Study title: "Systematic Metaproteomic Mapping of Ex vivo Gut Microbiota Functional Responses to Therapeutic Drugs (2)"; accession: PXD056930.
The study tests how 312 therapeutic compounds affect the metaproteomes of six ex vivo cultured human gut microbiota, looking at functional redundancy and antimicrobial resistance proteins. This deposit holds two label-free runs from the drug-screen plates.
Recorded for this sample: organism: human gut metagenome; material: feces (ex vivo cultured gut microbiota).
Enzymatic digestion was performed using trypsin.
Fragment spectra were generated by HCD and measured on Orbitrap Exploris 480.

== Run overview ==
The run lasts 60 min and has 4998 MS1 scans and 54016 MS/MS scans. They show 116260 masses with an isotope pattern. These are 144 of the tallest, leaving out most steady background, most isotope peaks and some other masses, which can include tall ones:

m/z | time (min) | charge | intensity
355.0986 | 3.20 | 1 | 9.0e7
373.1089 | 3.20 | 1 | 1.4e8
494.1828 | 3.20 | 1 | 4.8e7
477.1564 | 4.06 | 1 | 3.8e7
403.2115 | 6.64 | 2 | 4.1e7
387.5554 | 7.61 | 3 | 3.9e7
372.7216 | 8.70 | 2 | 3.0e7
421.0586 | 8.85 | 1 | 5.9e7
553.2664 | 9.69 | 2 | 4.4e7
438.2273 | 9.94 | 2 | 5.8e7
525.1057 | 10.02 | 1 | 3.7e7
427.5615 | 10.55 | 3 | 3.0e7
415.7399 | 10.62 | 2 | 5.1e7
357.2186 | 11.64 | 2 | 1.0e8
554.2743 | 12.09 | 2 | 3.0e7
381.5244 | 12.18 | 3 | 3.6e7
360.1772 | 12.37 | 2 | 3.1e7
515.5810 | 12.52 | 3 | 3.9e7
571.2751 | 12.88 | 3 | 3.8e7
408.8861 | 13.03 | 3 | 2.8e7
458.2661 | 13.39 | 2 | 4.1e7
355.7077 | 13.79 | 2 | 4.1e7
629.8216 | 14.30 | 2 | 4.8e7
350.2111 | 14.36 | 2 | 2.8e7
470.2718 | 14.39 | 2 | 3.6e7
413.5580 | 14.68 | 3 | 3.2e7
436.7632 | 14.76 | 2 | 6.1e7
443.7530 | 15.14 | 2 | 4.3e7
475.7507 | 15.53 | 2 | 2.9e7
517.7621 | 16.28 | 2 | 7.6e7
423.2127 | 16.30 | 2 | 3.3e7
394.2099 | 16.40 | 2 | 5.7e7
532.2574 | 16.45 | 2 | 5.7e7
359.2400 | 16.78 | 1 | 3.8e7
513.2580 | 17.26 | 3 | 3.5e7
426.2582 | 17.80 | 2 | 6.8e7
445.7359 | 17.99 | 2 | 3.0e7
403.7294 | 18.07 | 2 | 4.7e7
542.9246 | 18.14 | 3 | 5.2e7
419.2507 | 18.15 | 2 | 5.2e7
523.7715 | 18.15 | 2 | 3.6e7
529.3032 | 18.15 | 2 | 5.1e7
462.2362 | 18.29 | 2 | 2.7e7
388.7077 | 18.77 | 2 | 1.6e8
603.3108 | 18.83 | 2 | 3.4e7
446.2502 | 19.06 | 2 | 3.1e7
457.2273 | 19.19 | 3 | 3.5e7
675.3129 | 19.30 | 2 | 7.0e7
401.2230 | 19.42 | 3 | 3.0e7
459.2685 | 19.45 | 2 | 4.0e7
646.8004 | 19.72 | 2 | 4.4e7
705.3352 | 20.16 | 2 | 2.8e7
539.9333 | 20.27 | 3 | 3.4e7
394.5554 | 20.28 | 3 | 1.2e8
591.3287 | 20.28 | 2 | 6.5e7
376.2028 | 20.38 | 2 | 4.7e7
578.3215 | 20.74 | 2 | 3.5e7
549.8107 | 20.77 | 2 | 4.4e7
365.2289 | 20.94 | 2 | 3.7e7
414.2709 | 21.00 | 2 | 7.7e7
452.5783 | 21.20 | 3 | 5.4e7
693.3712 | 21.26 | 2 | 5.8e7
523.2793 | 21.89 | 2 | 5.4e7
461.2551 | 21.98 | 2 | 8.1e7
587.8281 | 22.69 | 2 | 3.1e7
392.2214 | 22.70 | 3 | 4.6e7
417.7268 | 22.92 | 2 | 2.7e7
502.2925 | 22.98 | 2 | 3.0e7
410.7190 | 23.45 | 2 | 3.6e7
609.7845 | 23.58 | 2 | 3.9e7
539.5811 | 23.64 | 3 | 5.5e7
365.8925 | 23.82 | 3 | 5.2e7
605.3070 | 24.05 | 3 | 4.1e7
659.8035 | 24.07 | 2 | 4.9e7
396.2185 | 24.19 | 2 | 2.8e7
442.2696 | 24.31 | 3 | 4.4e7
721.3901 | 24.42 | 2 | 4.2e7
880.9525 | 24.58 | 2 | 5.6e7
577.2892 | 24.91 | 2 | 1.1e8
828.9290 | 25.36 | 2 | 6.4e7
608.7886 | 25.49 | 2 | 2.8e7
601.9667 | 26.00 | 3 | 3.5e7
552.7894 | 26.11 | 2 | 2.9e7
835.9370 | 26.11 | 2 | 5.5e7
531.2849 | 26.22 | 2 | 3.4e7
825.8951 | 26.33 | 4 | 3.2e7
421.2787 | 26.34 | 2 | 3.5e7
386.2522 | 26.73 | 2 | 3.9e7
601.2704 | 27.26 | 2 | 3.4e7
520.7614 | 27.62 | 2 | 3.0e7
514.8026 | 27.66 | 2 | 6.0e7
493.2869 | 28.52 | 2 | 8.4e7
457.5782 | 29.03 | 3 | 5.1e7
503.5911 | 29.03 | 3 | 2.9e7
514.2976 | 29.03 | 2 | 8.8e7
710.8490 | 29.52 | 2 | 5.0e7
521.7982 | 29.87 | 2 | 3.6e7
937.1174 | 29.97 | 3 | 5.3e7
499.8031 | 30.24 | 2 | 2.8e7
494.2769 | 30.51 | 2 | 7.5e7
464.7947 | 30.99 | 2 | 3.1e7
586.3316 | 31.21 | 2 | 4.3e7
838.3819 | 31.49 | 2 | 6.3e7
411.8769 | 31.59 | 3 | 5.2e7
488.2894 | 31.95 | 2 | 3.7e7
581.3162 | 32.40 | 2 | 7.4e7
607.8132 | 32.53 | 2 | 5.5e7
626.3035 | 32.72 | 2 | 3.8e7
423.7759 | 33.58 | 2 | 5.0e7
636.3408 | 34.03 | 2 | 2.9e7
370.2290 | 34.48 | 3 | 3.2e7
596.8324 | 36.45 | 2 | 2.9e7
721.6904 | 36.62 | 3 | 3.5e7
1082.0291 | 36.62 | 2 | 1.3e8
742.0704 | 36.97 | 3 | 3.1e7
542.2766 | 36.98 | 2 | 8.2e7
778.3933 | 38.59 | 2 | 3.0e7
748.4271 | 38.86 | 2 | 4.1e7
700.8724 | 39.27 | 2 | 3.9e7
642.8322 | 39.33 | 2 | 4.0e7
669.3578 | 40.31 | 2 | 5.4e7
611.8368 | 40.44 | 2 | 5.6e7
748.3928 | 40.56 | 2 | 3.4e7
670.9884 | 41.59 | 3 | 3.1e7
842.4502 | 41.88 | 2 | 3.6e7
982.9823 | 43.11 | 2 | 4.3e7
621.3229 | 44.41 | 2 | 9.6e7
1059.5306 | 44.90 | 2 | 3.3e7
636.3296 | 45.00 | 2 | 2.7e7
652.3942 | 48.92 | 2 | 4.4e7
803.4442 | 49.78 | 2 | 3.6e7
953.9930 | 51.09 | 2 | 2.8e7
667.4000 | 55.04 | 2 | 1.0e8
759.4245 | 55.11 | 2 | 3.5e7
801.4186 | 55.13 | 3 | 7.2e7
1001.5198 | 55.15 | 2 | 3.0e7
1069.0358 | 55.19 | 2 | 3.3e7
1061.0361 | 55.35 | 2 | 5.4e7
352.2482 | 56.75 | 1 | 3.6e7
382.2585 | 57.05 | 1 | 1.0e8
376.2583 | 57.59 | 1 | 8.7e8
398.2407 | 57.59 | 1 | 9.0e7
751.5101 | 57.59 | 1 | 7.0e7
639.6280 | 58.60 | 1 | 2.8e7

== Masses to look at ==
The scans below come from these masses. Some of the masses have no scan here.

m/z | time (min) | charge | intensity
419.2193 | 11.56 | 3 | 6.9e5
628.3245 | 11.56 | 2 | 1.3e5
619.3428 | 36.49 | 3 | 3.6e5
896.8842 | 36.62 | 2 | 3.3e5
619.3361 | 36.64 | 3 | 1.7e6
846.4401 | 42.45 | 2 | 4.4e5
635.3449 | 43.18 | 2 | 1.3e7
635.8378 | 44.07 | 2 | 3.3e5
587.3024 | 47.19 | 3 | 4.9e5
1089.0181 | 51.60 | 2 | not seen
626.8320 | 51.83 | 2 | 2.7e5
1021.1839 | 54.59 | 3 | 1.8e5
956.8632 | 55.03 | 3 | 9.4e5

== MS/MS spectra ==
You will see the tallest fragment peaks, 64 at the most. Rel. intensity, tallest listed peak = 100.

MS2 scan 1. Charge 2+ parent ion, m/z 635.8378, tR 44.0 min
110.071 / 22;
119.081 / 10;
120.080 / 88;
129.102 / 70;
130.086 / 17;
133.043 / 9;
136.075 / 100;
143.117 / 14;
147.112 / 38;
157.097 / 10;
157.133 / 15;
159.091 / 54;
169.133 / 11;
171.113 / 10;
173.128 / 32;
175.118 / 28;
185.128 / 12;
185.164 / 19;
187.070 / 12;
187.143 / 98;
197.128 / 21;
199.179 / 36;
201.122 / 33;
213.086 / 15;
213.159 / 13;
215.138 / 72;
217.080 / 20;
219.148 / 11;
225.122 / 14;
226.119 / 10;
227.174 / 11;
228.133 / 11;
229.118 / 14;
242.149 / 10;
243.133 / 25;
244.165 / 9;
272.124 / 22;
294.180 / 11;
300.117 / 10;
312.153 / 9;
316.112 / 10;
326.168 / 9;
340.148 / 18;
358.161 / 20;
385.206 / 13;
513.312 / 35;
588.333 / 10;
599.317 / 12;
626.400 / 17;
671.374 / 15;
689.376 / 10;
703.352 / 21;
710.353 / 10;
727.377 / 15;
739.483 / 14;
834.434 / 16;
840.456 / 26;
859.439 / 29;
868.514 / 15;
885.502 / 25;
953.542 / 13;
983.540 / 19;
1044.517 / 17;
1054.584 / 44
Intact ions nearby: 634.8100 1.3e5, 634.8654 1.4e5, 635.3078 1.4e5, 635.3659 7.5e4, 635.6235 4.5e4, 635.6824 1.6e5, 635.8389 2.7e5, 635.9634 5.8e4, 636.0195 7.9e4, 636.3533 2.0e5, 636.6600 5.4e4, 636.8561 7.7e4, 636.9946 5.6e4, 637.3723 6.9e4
Identified fragments: y1 147.11; y2 294.18; y5 599.32; y6 727.38; y7 840.46; y8 953.54; y9 1054.58; b2 217.08; y1-H2O 129.10; y1-NH3 130.09; y6-NH3 710.35; b3-H2O 300.12; imm(F) 120.08
Best hit: TN[Deamidated]TILQSAFFK, probability 0.98

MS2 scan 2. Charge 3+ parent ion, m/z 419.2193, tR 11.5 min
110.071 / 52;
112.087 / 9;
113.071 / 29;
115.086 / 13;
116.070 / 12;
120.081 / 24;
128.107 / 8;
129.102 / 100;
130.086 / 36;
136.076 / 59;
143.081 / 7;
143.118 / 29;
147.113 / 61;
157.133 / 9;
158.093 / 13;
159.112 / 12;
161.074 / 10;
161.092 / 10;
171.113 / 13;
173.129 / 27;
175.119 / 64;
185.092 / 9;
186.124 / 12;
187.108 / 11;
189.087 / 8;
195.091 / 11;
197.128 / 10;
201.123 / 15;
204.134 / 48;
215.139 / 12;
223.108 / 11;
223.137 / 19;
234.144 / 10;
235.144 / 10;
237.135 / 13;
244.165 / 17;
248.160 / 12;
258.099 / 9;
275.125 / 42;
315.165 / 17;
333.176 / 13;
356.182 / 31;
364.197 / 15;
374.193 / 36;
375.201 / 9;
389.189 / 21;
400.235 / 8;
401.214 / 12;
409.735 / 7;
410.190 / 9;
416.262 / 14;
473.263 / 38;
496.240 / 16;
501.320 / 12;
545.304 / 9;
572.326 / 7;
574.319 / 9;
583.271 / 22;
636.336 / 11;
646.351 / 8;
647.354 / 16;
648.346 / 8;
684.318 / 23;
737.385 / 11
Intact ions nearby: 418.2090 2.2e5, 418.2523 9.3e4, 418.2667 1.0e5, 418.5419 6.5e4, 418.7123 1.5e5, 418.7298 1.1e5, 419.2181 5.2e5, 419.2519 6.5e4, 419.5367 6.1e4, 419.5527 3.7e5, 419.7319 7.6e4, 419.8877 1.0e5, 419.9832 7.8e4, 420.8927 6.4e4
Identified fragments: y1 147.11; y2 204.13; y3 333.18; y4 496.24; y5 583.27; y6 684.32; b2 275.13; b3 374.19; b4 473.26; b4²⁺ 237.14; b5 572.33; y1-H2O 129.10; y1-NH3 130.09; y2-H2O 186.12; y2-NH3 187.11; y3-H2O 315.17; b3-H2O 356.18; TS-CO internal 161.09; VT-CO internal 173.13; TS internal 189.09; VT internal 201.12; imm(H) 110.07; imm(Y) 136.08
Best hit: HHVVVTSYEGK, probability 0.99

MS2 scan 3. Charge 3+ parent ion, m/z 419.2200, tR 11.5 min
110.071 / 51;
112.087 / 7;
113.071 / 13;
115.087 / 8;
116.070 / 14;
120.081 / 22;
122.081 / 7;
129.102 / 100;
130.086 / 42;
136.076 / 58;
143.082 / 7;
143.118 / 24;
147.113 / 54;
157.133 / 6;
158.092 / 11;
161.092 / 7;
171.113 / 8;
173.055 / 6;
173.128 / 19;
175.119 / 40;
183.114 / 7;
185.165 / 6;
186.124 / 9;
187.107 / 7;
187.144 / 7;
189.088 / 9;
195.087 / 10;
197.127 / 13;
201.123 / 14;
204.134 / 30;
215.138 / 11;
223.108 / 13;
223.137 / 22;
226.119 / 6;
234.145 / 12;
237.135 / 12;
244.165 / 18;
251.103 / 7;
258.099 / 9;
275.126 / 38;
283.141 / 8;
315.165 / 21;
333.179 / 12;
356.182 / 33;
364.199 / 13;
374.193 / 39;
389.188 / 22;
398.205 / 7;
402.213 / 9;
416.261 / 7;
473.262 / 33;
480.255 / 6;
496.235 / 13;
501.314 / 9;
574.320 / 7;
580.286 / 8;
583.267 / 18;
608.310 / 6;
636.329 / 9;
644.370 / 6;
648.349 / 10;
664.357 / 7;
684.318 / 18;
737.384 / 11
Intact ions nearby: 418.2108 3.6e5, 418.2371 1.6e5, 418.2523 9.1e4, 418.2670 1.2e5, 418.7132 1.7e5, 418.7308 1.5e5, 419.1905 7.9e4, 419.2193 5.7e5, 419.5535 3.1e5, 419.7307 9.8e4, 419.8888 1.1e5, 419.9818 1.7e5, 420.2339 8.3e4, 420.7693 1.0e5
Same precursor as scan 2 and at about the same time. Recurring here: scan 2's b4, b4²⁺, y1, y2, y3, y4, y5 and y6.
Identified fragments: y1 147.11; y2 204.13; y3 333.18; y4 496.24; y5 583.27; y6 684.32; b2 275.13; b3 374.19; b4 473.26; b4²⁺ 237.14; y1-H2O 129.10; y1-NH3 130.09; y2-H2O 186.12; y2-NH3 187.11; y3-H2O 315.17; b3-H2O 356.18; TS-CO internal 161.09; VT-CO internal 173.13; VT-H2O internal 183.11; TS internal 189.09; VT internal 201.12; SY-CO internal 223.11; SY internal 251.10; imm(H) 110.07; imm(Y) 136.08
Best hit: HHVVVTSYEGK, probability 0.99

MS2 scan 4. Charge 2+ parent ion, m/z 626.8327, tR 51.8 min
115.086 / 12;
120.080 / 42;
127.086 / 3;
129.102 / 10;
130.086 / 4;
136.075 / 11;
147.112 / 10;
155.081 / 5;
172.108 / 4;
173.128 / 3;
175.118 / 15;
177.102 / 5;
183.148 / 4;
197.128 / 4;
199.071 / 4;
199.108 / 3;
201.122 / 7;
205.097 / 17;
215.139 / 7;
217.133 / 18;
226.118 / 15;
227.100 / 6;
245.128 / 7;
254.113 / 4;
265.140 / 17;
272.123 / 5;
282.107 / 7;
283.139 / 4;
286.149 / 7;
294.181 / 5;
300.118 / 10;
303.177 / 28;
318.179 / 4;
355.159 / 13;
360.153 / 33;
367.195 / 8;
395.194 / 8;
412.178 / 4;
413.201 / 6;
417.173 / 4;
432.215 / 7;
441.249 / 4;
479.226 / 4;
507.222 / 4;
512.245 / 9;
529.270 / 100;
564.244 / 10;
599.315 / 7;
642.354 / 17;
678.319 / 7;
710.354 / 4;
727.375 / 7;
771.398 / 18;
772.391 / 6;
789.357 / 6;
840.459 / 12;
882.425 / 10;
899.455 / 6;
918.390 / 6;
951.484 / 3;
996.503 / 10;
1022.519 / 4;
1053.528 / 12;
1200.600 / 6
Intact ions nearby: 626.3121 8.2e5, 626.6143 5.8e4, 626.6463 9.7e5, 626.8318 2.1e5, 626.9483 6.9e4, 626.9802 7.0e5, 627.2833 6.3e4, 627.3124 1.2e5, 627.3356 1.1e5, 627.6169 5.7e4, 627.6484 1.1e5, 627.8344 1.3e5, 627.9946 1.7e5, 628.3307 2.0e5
Relative to scan 1, this peptide measures about 18.01 Da lighter. Recurring here: scan 1's y1, y2, y5, y6 and y7. Shifted by that mass: that scan's b2 to 199.07.
Identified fragments: y1 147.11; y2 294.18; y3 441.25; y5 599.32; y6 727.38; y7 840.46; b2 199.07; b3 300.12; b4 413.20; y1-H2O 129.10; y1-NH3 130.09; y6-NH3 710.35; b3-H2O 282.11; b4-H2O 395.19; a3 272.12; imm(F) 120.08
Best hit: TN[Ammonia-loss]TILQSAFFK, probability 0.70

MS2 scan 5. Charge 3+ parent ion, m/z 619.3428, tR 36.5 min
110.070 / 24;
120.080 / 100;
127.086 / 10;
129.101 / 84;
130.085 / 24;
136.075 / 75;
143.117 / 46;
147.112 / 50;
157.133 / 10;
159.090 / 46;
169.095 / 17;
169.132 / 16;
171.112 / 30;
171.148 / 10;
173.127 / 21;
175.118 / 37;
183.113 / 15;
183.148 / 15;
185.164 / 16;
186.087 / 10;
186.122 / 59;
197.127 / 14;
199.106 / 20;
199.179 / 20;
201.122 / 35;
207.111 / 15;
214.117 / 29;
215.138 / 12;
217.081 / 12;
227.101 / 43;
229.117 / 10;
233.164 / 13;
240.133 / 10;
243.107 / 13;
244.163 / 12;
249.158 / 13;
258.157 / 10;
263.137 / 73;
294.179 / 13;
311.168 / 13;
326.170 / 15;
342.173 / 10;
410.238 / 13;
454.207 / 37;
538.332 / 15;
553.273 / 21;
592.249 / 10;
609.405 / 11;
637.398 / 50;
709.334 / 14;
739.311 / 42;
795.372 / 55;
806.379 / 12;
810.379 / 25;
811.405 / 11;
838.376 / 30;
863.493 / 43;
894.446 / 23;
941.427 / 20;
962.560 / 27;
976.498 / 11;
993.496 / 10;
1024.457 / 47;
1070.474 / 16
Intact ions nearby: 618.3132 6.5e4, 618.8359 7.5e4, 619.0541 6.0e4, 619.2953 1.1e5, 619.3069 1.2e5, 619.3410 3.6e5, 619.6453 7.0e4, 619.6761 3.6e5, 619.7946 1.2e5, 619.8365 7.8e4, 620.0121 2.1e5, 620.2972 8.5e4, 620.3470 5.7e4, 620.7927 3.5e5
Identified fragments: y1 147.11; y2 294.18; y3 454.21; y4 553.27; y6 795.37; y7 894.45; b5 538.33; b6 637.40; b8 863.49; b9 962.56; y1-H2O 129.10; y1-NH3 130.09; y8-NH3 976.50; a6 609.41; VNP internal 311.17; VPE internal 326.17; VNQ internal 342.17; VNPV internal 410.24; imm(F) 120.08
Best hit: KVNPVVPEVVNQVC[Carbamidomethyl]FK, probability 0.99

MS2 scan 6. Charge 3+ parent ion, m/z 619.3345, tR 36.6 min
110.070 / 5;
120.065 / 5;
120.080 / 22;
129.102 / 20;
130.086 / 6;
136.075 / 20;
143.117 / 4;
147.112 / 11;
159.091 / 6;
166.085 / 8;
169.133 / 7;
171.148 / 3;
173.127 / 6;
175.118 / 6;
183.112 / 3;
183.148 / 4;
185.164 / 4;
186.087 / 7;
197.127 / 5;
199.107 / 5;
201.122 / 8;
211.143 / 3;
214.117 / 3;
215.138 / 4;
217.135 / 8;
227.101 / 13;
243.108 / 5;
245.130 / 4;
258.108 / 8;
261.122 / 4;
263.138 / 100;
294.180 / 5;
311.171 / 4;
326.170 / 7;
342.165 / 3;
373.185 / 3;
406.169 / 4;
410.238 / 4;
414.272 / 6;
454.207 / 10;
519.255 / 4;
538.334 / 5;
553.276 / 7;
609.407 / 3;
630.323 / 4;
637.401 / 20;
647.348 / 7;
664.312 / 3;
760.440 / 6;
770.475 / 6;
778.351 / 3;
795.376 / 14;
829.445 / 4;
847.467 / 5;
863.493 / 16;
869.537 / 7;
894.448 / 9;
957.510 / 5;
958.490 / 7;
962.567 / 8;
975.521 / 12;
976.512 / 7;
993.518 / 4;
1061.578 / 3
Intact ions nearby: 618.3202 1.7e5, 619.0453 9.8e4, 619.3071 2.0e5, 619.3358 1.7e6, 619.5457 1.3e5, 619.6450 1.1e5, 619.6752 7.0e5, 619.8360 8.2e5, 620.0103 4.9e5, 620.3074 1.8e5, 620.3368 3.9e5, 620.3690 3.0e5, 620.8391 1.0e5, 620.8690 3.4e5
The same precursor as scan 5 and at about the same time. Shared peaks include that scan's b8, b9, y1, y2, y3, y4, y6 and y7.
Identified fragments: y1 147.11; y2 294.18; y3 454.21; y4 553.28; y6 795.38; y7 894.45; y8 993.52; b5 538.33; b6 637.40; b8 863.49; b9 962.57; y1-H2O 129.10; y1-NH3 130.09; y5-NH3 664.31; y6-NH3 778.35; b2-NH3 211.14; a6 609.41; VNP internal 311.17; VPE internal 326.17; VNPV internal 410.24; imm(F) 120.08
Best hit: KVNPVVPEVVNQVC[Carbamidomethyl]FK, probability 0.90

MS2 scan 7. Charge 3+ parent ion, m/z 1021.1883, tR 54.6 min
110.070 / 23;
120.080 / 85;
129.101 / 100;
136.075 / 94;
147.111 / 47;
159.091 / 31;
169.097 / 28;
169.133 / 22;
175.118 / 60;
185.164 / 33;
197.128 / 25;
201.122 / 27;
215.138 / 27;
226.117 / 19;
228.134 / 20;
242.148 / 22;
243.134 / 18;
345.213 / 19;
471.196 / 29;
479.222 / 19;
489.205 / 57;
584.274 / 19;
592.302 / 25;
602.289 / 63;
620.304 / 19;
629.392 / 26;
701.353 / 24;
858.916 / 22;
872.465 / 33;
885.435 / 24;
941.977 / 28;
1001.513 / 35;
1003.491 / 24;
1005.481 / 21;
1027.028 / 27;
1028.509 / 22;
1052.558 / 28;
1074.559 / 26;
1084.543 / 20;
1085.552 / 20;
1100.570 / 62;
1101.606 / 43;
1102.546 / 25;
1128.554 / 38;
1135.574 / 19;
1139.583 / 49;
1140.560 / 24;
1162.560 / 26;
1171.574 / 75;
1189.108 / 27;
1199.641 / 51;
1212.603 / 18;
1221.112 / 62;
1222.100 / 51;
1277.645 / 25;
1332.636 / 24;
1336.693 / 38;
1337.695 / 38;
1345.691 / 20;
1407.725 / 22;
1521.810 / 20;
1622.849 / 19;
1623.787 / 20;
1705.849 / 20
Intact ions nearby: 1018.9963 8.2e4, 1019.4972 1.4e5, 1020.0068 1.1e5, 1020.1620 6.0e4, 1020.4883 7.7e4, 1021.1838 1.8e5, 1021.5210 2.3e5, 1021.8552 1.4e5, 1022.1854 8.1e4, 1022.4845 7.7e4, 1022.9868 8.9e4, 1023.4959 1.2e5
Identified fragments: y1 175.12; y5 629.39; y8 872.47; y9 1001.51; y10 1100.57; y11 1199.64; y12 1336.69; y13 1407.73; y15 1622.85; y16²⁺ 885.44; y17²⁺ 941.98; y19²⁺ 1027.03; y20²⁺ 1084.54; y22²⁺ 1171.57; y23²⁺ 1221.11; y24²⁺ 1277.65; b7 620.30; y22-CH4SO²⁺ 1139.58; y22-H2O²⁺ 1162.56; y23-CH4SO²⁺ 1189.11; y23-NH3²⁺ 1212.60; b6-H2O 489.21; b7-H2O 602.29; b8-H2O 701.35; a7 592.30; imm(H) 110.07; imm(F) 120.08; y12 iso1 1337.70
Best hit: GTGSGFIVSSDGIIM[Oxidation]TNAHVVEGADELIVR as its M+1 isotope, probability 0.90

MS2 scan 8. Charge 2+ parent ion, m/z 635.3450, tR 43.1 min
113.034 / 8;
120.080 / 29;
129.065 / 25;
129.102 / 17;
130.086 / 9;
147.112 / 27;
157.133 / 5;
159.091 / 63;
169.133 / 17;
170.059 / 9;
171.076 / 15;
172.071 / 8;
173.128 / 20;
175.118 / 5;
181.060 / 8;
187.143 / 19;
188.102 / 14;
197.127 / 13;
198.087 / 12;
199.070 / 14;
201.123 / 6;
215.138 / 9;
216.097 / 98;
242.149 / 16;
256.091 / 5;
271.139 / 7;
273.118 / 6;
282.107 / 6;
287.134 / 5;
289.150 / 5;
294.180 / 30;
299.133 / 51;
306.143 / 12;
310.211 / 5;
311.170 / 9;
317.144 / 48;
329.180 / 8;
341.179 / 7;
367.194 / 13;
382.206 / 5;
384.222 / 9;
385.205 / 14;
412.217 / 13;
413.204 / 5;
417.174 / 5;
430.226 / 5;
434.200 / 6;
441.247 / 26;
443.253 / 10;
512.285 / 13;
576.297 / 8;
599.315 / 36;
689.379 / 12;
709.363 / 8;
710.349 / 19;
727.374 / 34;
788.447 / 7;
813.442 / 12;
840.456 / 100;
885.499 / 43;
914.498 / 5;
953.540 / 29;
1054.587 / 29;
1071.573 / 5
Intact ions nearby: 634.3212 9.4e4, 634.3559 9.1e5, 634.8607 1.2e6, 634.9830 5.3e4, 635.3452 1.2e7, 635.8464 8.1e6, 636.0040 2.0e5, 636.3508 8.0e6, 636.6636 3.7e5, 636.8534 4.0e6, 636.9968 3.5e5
Compared with scan 1, this peptide measures about 0.99 Da lighter. Recurring here: scan 1's y1, y2, y5, y6, y7, y8 and y9. Shifted by that mass: that scan's b2 to 216.10.
Identified fragments: y1 147.11; y2 294.18; y3 441.25; y4 512.29; y5 599.32; y6 727.37; y7 840.46; y8 953.54; y9 1054.59; b2 216.10; b3 317.14; b4 430.23; y1-H2O 129.10; y1-NH3 130.09; y6-H2O 709.36; y6-NH3 710.35; b2-H2O 198.09; b2-NH3 199.07; b3-H2O 299.13; b4-H2O 412.22; b4-NH3 413.20; a2 188.10; a3 289.15; TI-CO internal 187.14; TI-H2O internal 197.13; TI internal 215.14; LQ internal 242.15; QSA internal 287.13; SAF internal 306.14; NTI-H2O internal 311.17; NTI internal 329.18; QSAF internal 434.20; imm(F) 120.08
Best hit: TNTILQSAFFK, probability 0.99

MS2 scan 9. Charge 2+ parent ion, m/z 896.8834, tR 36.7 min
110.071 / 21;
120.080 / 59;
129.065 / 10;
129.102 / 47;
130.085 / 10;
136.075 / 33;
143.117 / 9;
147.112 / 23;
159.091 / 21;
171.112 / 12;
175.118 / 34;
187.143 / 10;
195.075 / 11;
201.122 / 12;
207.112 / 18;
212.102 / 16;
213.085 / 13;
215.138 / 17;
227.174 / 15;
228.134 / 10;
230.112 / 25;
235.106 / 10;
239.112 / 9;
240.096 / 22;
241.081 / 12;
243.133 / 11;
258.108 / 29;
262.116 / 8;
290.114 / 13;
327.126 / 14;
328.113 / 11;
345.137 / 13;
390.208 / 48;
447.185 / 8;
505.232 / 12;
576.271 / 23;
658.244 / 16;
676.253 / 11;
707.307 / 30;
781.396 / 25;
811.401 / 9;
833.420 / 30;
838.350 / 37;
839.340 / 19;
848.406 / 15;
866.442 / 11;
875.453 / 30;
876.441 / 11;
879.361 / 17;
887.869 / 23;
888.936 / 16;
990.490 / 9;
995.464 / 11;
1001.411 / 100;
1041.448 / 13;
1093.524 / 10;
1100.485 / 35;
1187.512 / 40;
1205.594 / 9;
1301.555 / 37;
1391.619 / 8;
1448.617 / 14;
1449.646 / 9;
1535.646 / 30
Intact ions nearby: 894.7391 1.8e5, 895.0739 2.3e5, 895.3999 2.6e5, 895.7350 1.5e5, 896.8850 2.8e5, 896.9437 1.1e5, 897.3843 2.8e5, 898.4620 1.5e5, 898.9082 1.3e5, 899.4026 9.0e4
Identified fragments: y1 175.12; y4 390.21; y5 505.23; y6 576.27; y7 707.31; y8 838.35; y9 1001.41; y10 1100.49; y11 1187.51; y12 1301.56; y13 1448.62; y14 1535.65; b2 258.11; b3 345.14; b2-H2O 240.10; b2-NH3 241.08; b3-H2O 327.13; b3-NH3 328.11; b6-NH3 676.25; a2 230.11; precursor-H2O²⁺ 887.87; GA internal 129.07; SF-CO internal 207.11; SF internal 235.11; FN internal 262.12; imm(F) 120.08; imm(Y) 136.08
Best hit: QESFNSVYMMADSGAR, probability 0.99

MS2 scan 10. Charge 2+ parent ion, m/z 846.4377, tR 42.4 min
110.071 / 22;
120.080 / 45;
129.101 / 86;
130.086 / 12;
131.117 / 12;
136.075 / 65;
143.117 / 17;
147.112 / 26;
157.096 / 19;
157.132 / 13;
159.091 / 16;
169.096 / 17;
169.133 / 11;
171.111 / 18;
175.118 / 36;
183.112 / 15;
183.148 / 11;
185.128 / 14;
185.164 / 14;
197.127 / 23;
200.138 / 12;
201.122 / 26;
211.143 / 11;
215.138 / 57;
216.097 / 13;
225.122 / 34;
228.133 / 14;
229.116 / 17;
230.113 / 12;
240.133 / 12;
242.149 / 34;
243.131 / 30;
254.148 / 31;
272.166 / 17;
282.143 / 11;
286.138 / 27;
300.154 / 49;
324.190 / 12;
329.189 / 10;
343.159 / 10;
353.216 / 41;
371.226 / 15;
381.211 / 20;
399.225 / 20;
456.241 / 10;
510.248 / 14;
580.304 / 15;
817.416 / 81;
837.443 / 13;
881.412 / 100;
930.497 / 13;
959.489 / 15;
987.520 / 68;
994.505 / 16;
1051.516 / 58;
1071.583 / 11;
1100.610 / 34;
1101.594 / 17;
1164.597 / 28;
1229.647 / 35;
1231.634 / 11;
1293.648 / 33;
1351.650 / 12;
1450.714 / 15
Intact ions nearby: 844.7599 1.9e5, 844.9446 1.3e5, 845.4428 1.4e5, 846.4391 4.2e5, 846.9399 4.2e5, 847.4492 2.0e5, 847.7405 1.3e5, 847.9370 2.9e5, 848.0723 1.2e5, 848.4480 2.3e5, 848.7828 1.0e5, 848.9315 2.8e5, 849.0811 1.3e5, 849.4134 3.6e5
Identified fragments: y1 175.12; y7 881.41; y8 994.51; y9 1051.52; y10 1164.60; y11 1293.65; b2 243.13; b3 300.15; b4 399.23; y7-CH4SO 817.42; y8-CH4SO 930.50; y9-CH4SO 987.52; y10-CH4SO 1100.61; y11-CH4SO 1229.65; b2-H2O 225.12; b3-H2O 282.14; b4-H2O 381.21; b5-H2O 510.25; a2 215.14; a3 272.17; a4 371.23; precursor-H2O²⁺ 837.44; GVE internal 286.14; imm(Y) 136.08
Best hit: ELGVELGLPAEM[Oxidation]VYR, probability 0.99

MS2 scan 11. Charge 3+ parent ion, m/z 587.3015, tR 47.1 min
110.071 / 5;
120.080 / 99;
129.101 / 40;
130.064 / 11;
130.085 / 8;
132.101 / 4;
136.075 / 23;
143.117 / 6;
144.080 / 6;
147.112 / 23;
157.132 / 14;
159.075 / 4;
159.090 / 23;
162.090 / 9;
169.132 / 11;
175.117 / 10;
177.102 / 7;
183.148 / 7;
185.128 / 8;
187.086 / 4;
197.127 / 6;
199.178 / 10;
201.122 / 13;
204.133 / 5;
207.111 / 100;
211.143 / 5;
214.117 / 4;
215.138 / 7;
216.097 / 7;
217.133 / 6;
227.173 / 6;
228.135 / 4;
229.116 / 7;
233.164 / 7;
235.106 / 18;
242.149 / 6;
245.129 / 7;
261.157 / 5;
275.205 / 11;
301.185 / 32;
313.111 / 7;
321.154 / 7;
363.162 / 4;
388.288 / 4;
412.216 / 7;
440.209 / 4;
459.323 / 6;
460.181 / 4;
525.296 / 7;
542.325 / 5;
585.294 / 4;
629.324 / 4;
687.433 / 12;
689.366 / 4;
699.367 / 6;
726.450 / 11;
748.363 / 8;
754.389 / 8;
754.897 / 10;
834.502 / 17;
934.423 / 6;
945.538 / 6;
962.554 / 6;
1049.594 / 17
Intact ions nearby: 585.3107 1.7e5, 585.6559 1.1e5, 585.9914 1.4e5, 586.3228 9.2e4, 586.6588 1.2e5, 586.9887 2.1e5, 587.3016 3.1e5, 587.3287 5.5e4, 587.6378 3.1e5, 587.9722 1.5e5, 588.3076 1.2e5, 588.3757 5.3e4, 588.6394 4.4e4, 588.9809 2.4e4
Identified fragments: y1 147.11; y2 275.21; y3 388.29; y4 459.32; y6 687.43; y7 834.50; y8 962.55; y9 1049.59; y9²⁺ 525.30; y13²⁺ 699.37; b2 235.11; b3 363.16; y1-H2O 129.10; y1-NH3 130.09; y8-NH3 945.54; y14-H2O²⁺ 754.39; a2 207.11; AL-CO internal 157.13; AL internal 185.13; VE-CO internal 201.12; SQ internal 216.10; VE internal 229.12; imm(F) 120.08; y14-H2O²⁺ iso1 754.90
Best hit: SFQGSGFSQFVEALKK, probability 0.90

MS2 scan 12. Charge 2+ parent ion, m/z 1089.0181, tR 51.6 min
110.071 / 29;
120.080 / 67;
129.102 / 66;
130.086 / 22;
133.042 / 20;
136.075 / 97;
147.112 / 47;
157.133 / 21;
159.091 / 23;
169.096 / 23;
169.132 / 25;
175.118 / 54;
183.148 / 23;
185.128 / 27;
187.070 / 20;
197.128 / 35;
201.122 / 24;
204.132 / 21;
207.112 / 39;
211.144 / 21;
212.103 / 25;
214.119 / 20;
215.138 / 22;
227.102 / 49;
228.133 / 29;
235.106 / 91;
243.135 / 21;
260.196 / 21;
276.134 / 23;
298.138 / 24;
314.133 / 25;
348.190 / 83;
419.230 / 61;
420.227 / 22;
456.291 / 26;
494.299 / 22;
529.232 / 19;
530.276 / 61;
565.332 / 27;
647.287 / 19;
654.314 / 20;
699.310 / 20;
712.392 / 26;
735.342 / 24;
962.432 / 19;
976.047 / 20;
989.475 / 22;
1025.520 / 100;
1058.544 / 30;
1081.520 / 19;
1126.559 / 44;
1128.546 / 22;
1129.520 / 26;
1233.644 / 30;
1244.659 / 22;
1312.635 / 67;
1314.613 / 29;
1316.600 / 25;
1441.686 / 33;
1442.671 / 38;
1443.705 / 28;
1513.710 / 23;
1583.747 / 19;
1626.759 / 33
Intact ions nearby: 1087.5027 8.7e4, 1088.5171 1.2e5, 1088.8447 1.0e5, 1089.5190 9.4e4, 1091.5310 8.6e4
Identified fragments: y1 147.11; y2 260.20; y4 494.30; y5 565.33; y6 712.39; y9 1025.52; y10 1126.56; y12 1312.64; y13 1441.69; y15 1626.76; b2 235.11; b3 348.19; b4 419.23; b7 735.34; y1-H2O 129.10; y1-NH3 130.09; b6-NH3 647.29; a2 207.11; PES internal 314.13; imm(F) 120.08
Best hit: SFIAMNAEGETPESFASFIK as its M+1 isotope, probability 0.99

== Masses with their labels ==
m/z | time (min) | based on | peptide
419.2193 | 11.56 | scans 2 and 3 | HHVVVTSYEGK
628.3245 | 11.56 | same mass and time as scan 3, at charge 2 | HHVVVTSYEGK
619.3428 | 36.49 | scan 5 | KVNPVVPEVVNQVC[Carbamidomethyl]FK
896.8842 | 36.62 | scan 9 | QESFNSVYMMADSGAR
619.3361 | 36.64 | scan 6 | KVNPVVPEVVNQVC[Carbamidomethyl]FK
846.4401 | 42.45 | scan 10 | ELGVELGLPAEM[Oxidation]VYR
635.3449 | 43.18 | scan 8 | TNTILQSAFFK
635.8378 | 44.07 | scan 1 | TN[Deamidated]TILQSAFFK
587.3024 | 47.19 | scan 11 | SFQGSGFSQFVEALKK
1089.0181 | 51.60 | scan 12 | SFIAMNAEGETPESFASFIK as its M+1 isotope
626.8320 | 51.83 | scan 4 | TN[Ammonia-loss]TILQSAFFK (uncertain)
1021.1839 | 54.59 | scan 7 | GTGSGFIVSSDGIIM[Oxidation]TNAHVVEGADELIVR as its M+1 isotope
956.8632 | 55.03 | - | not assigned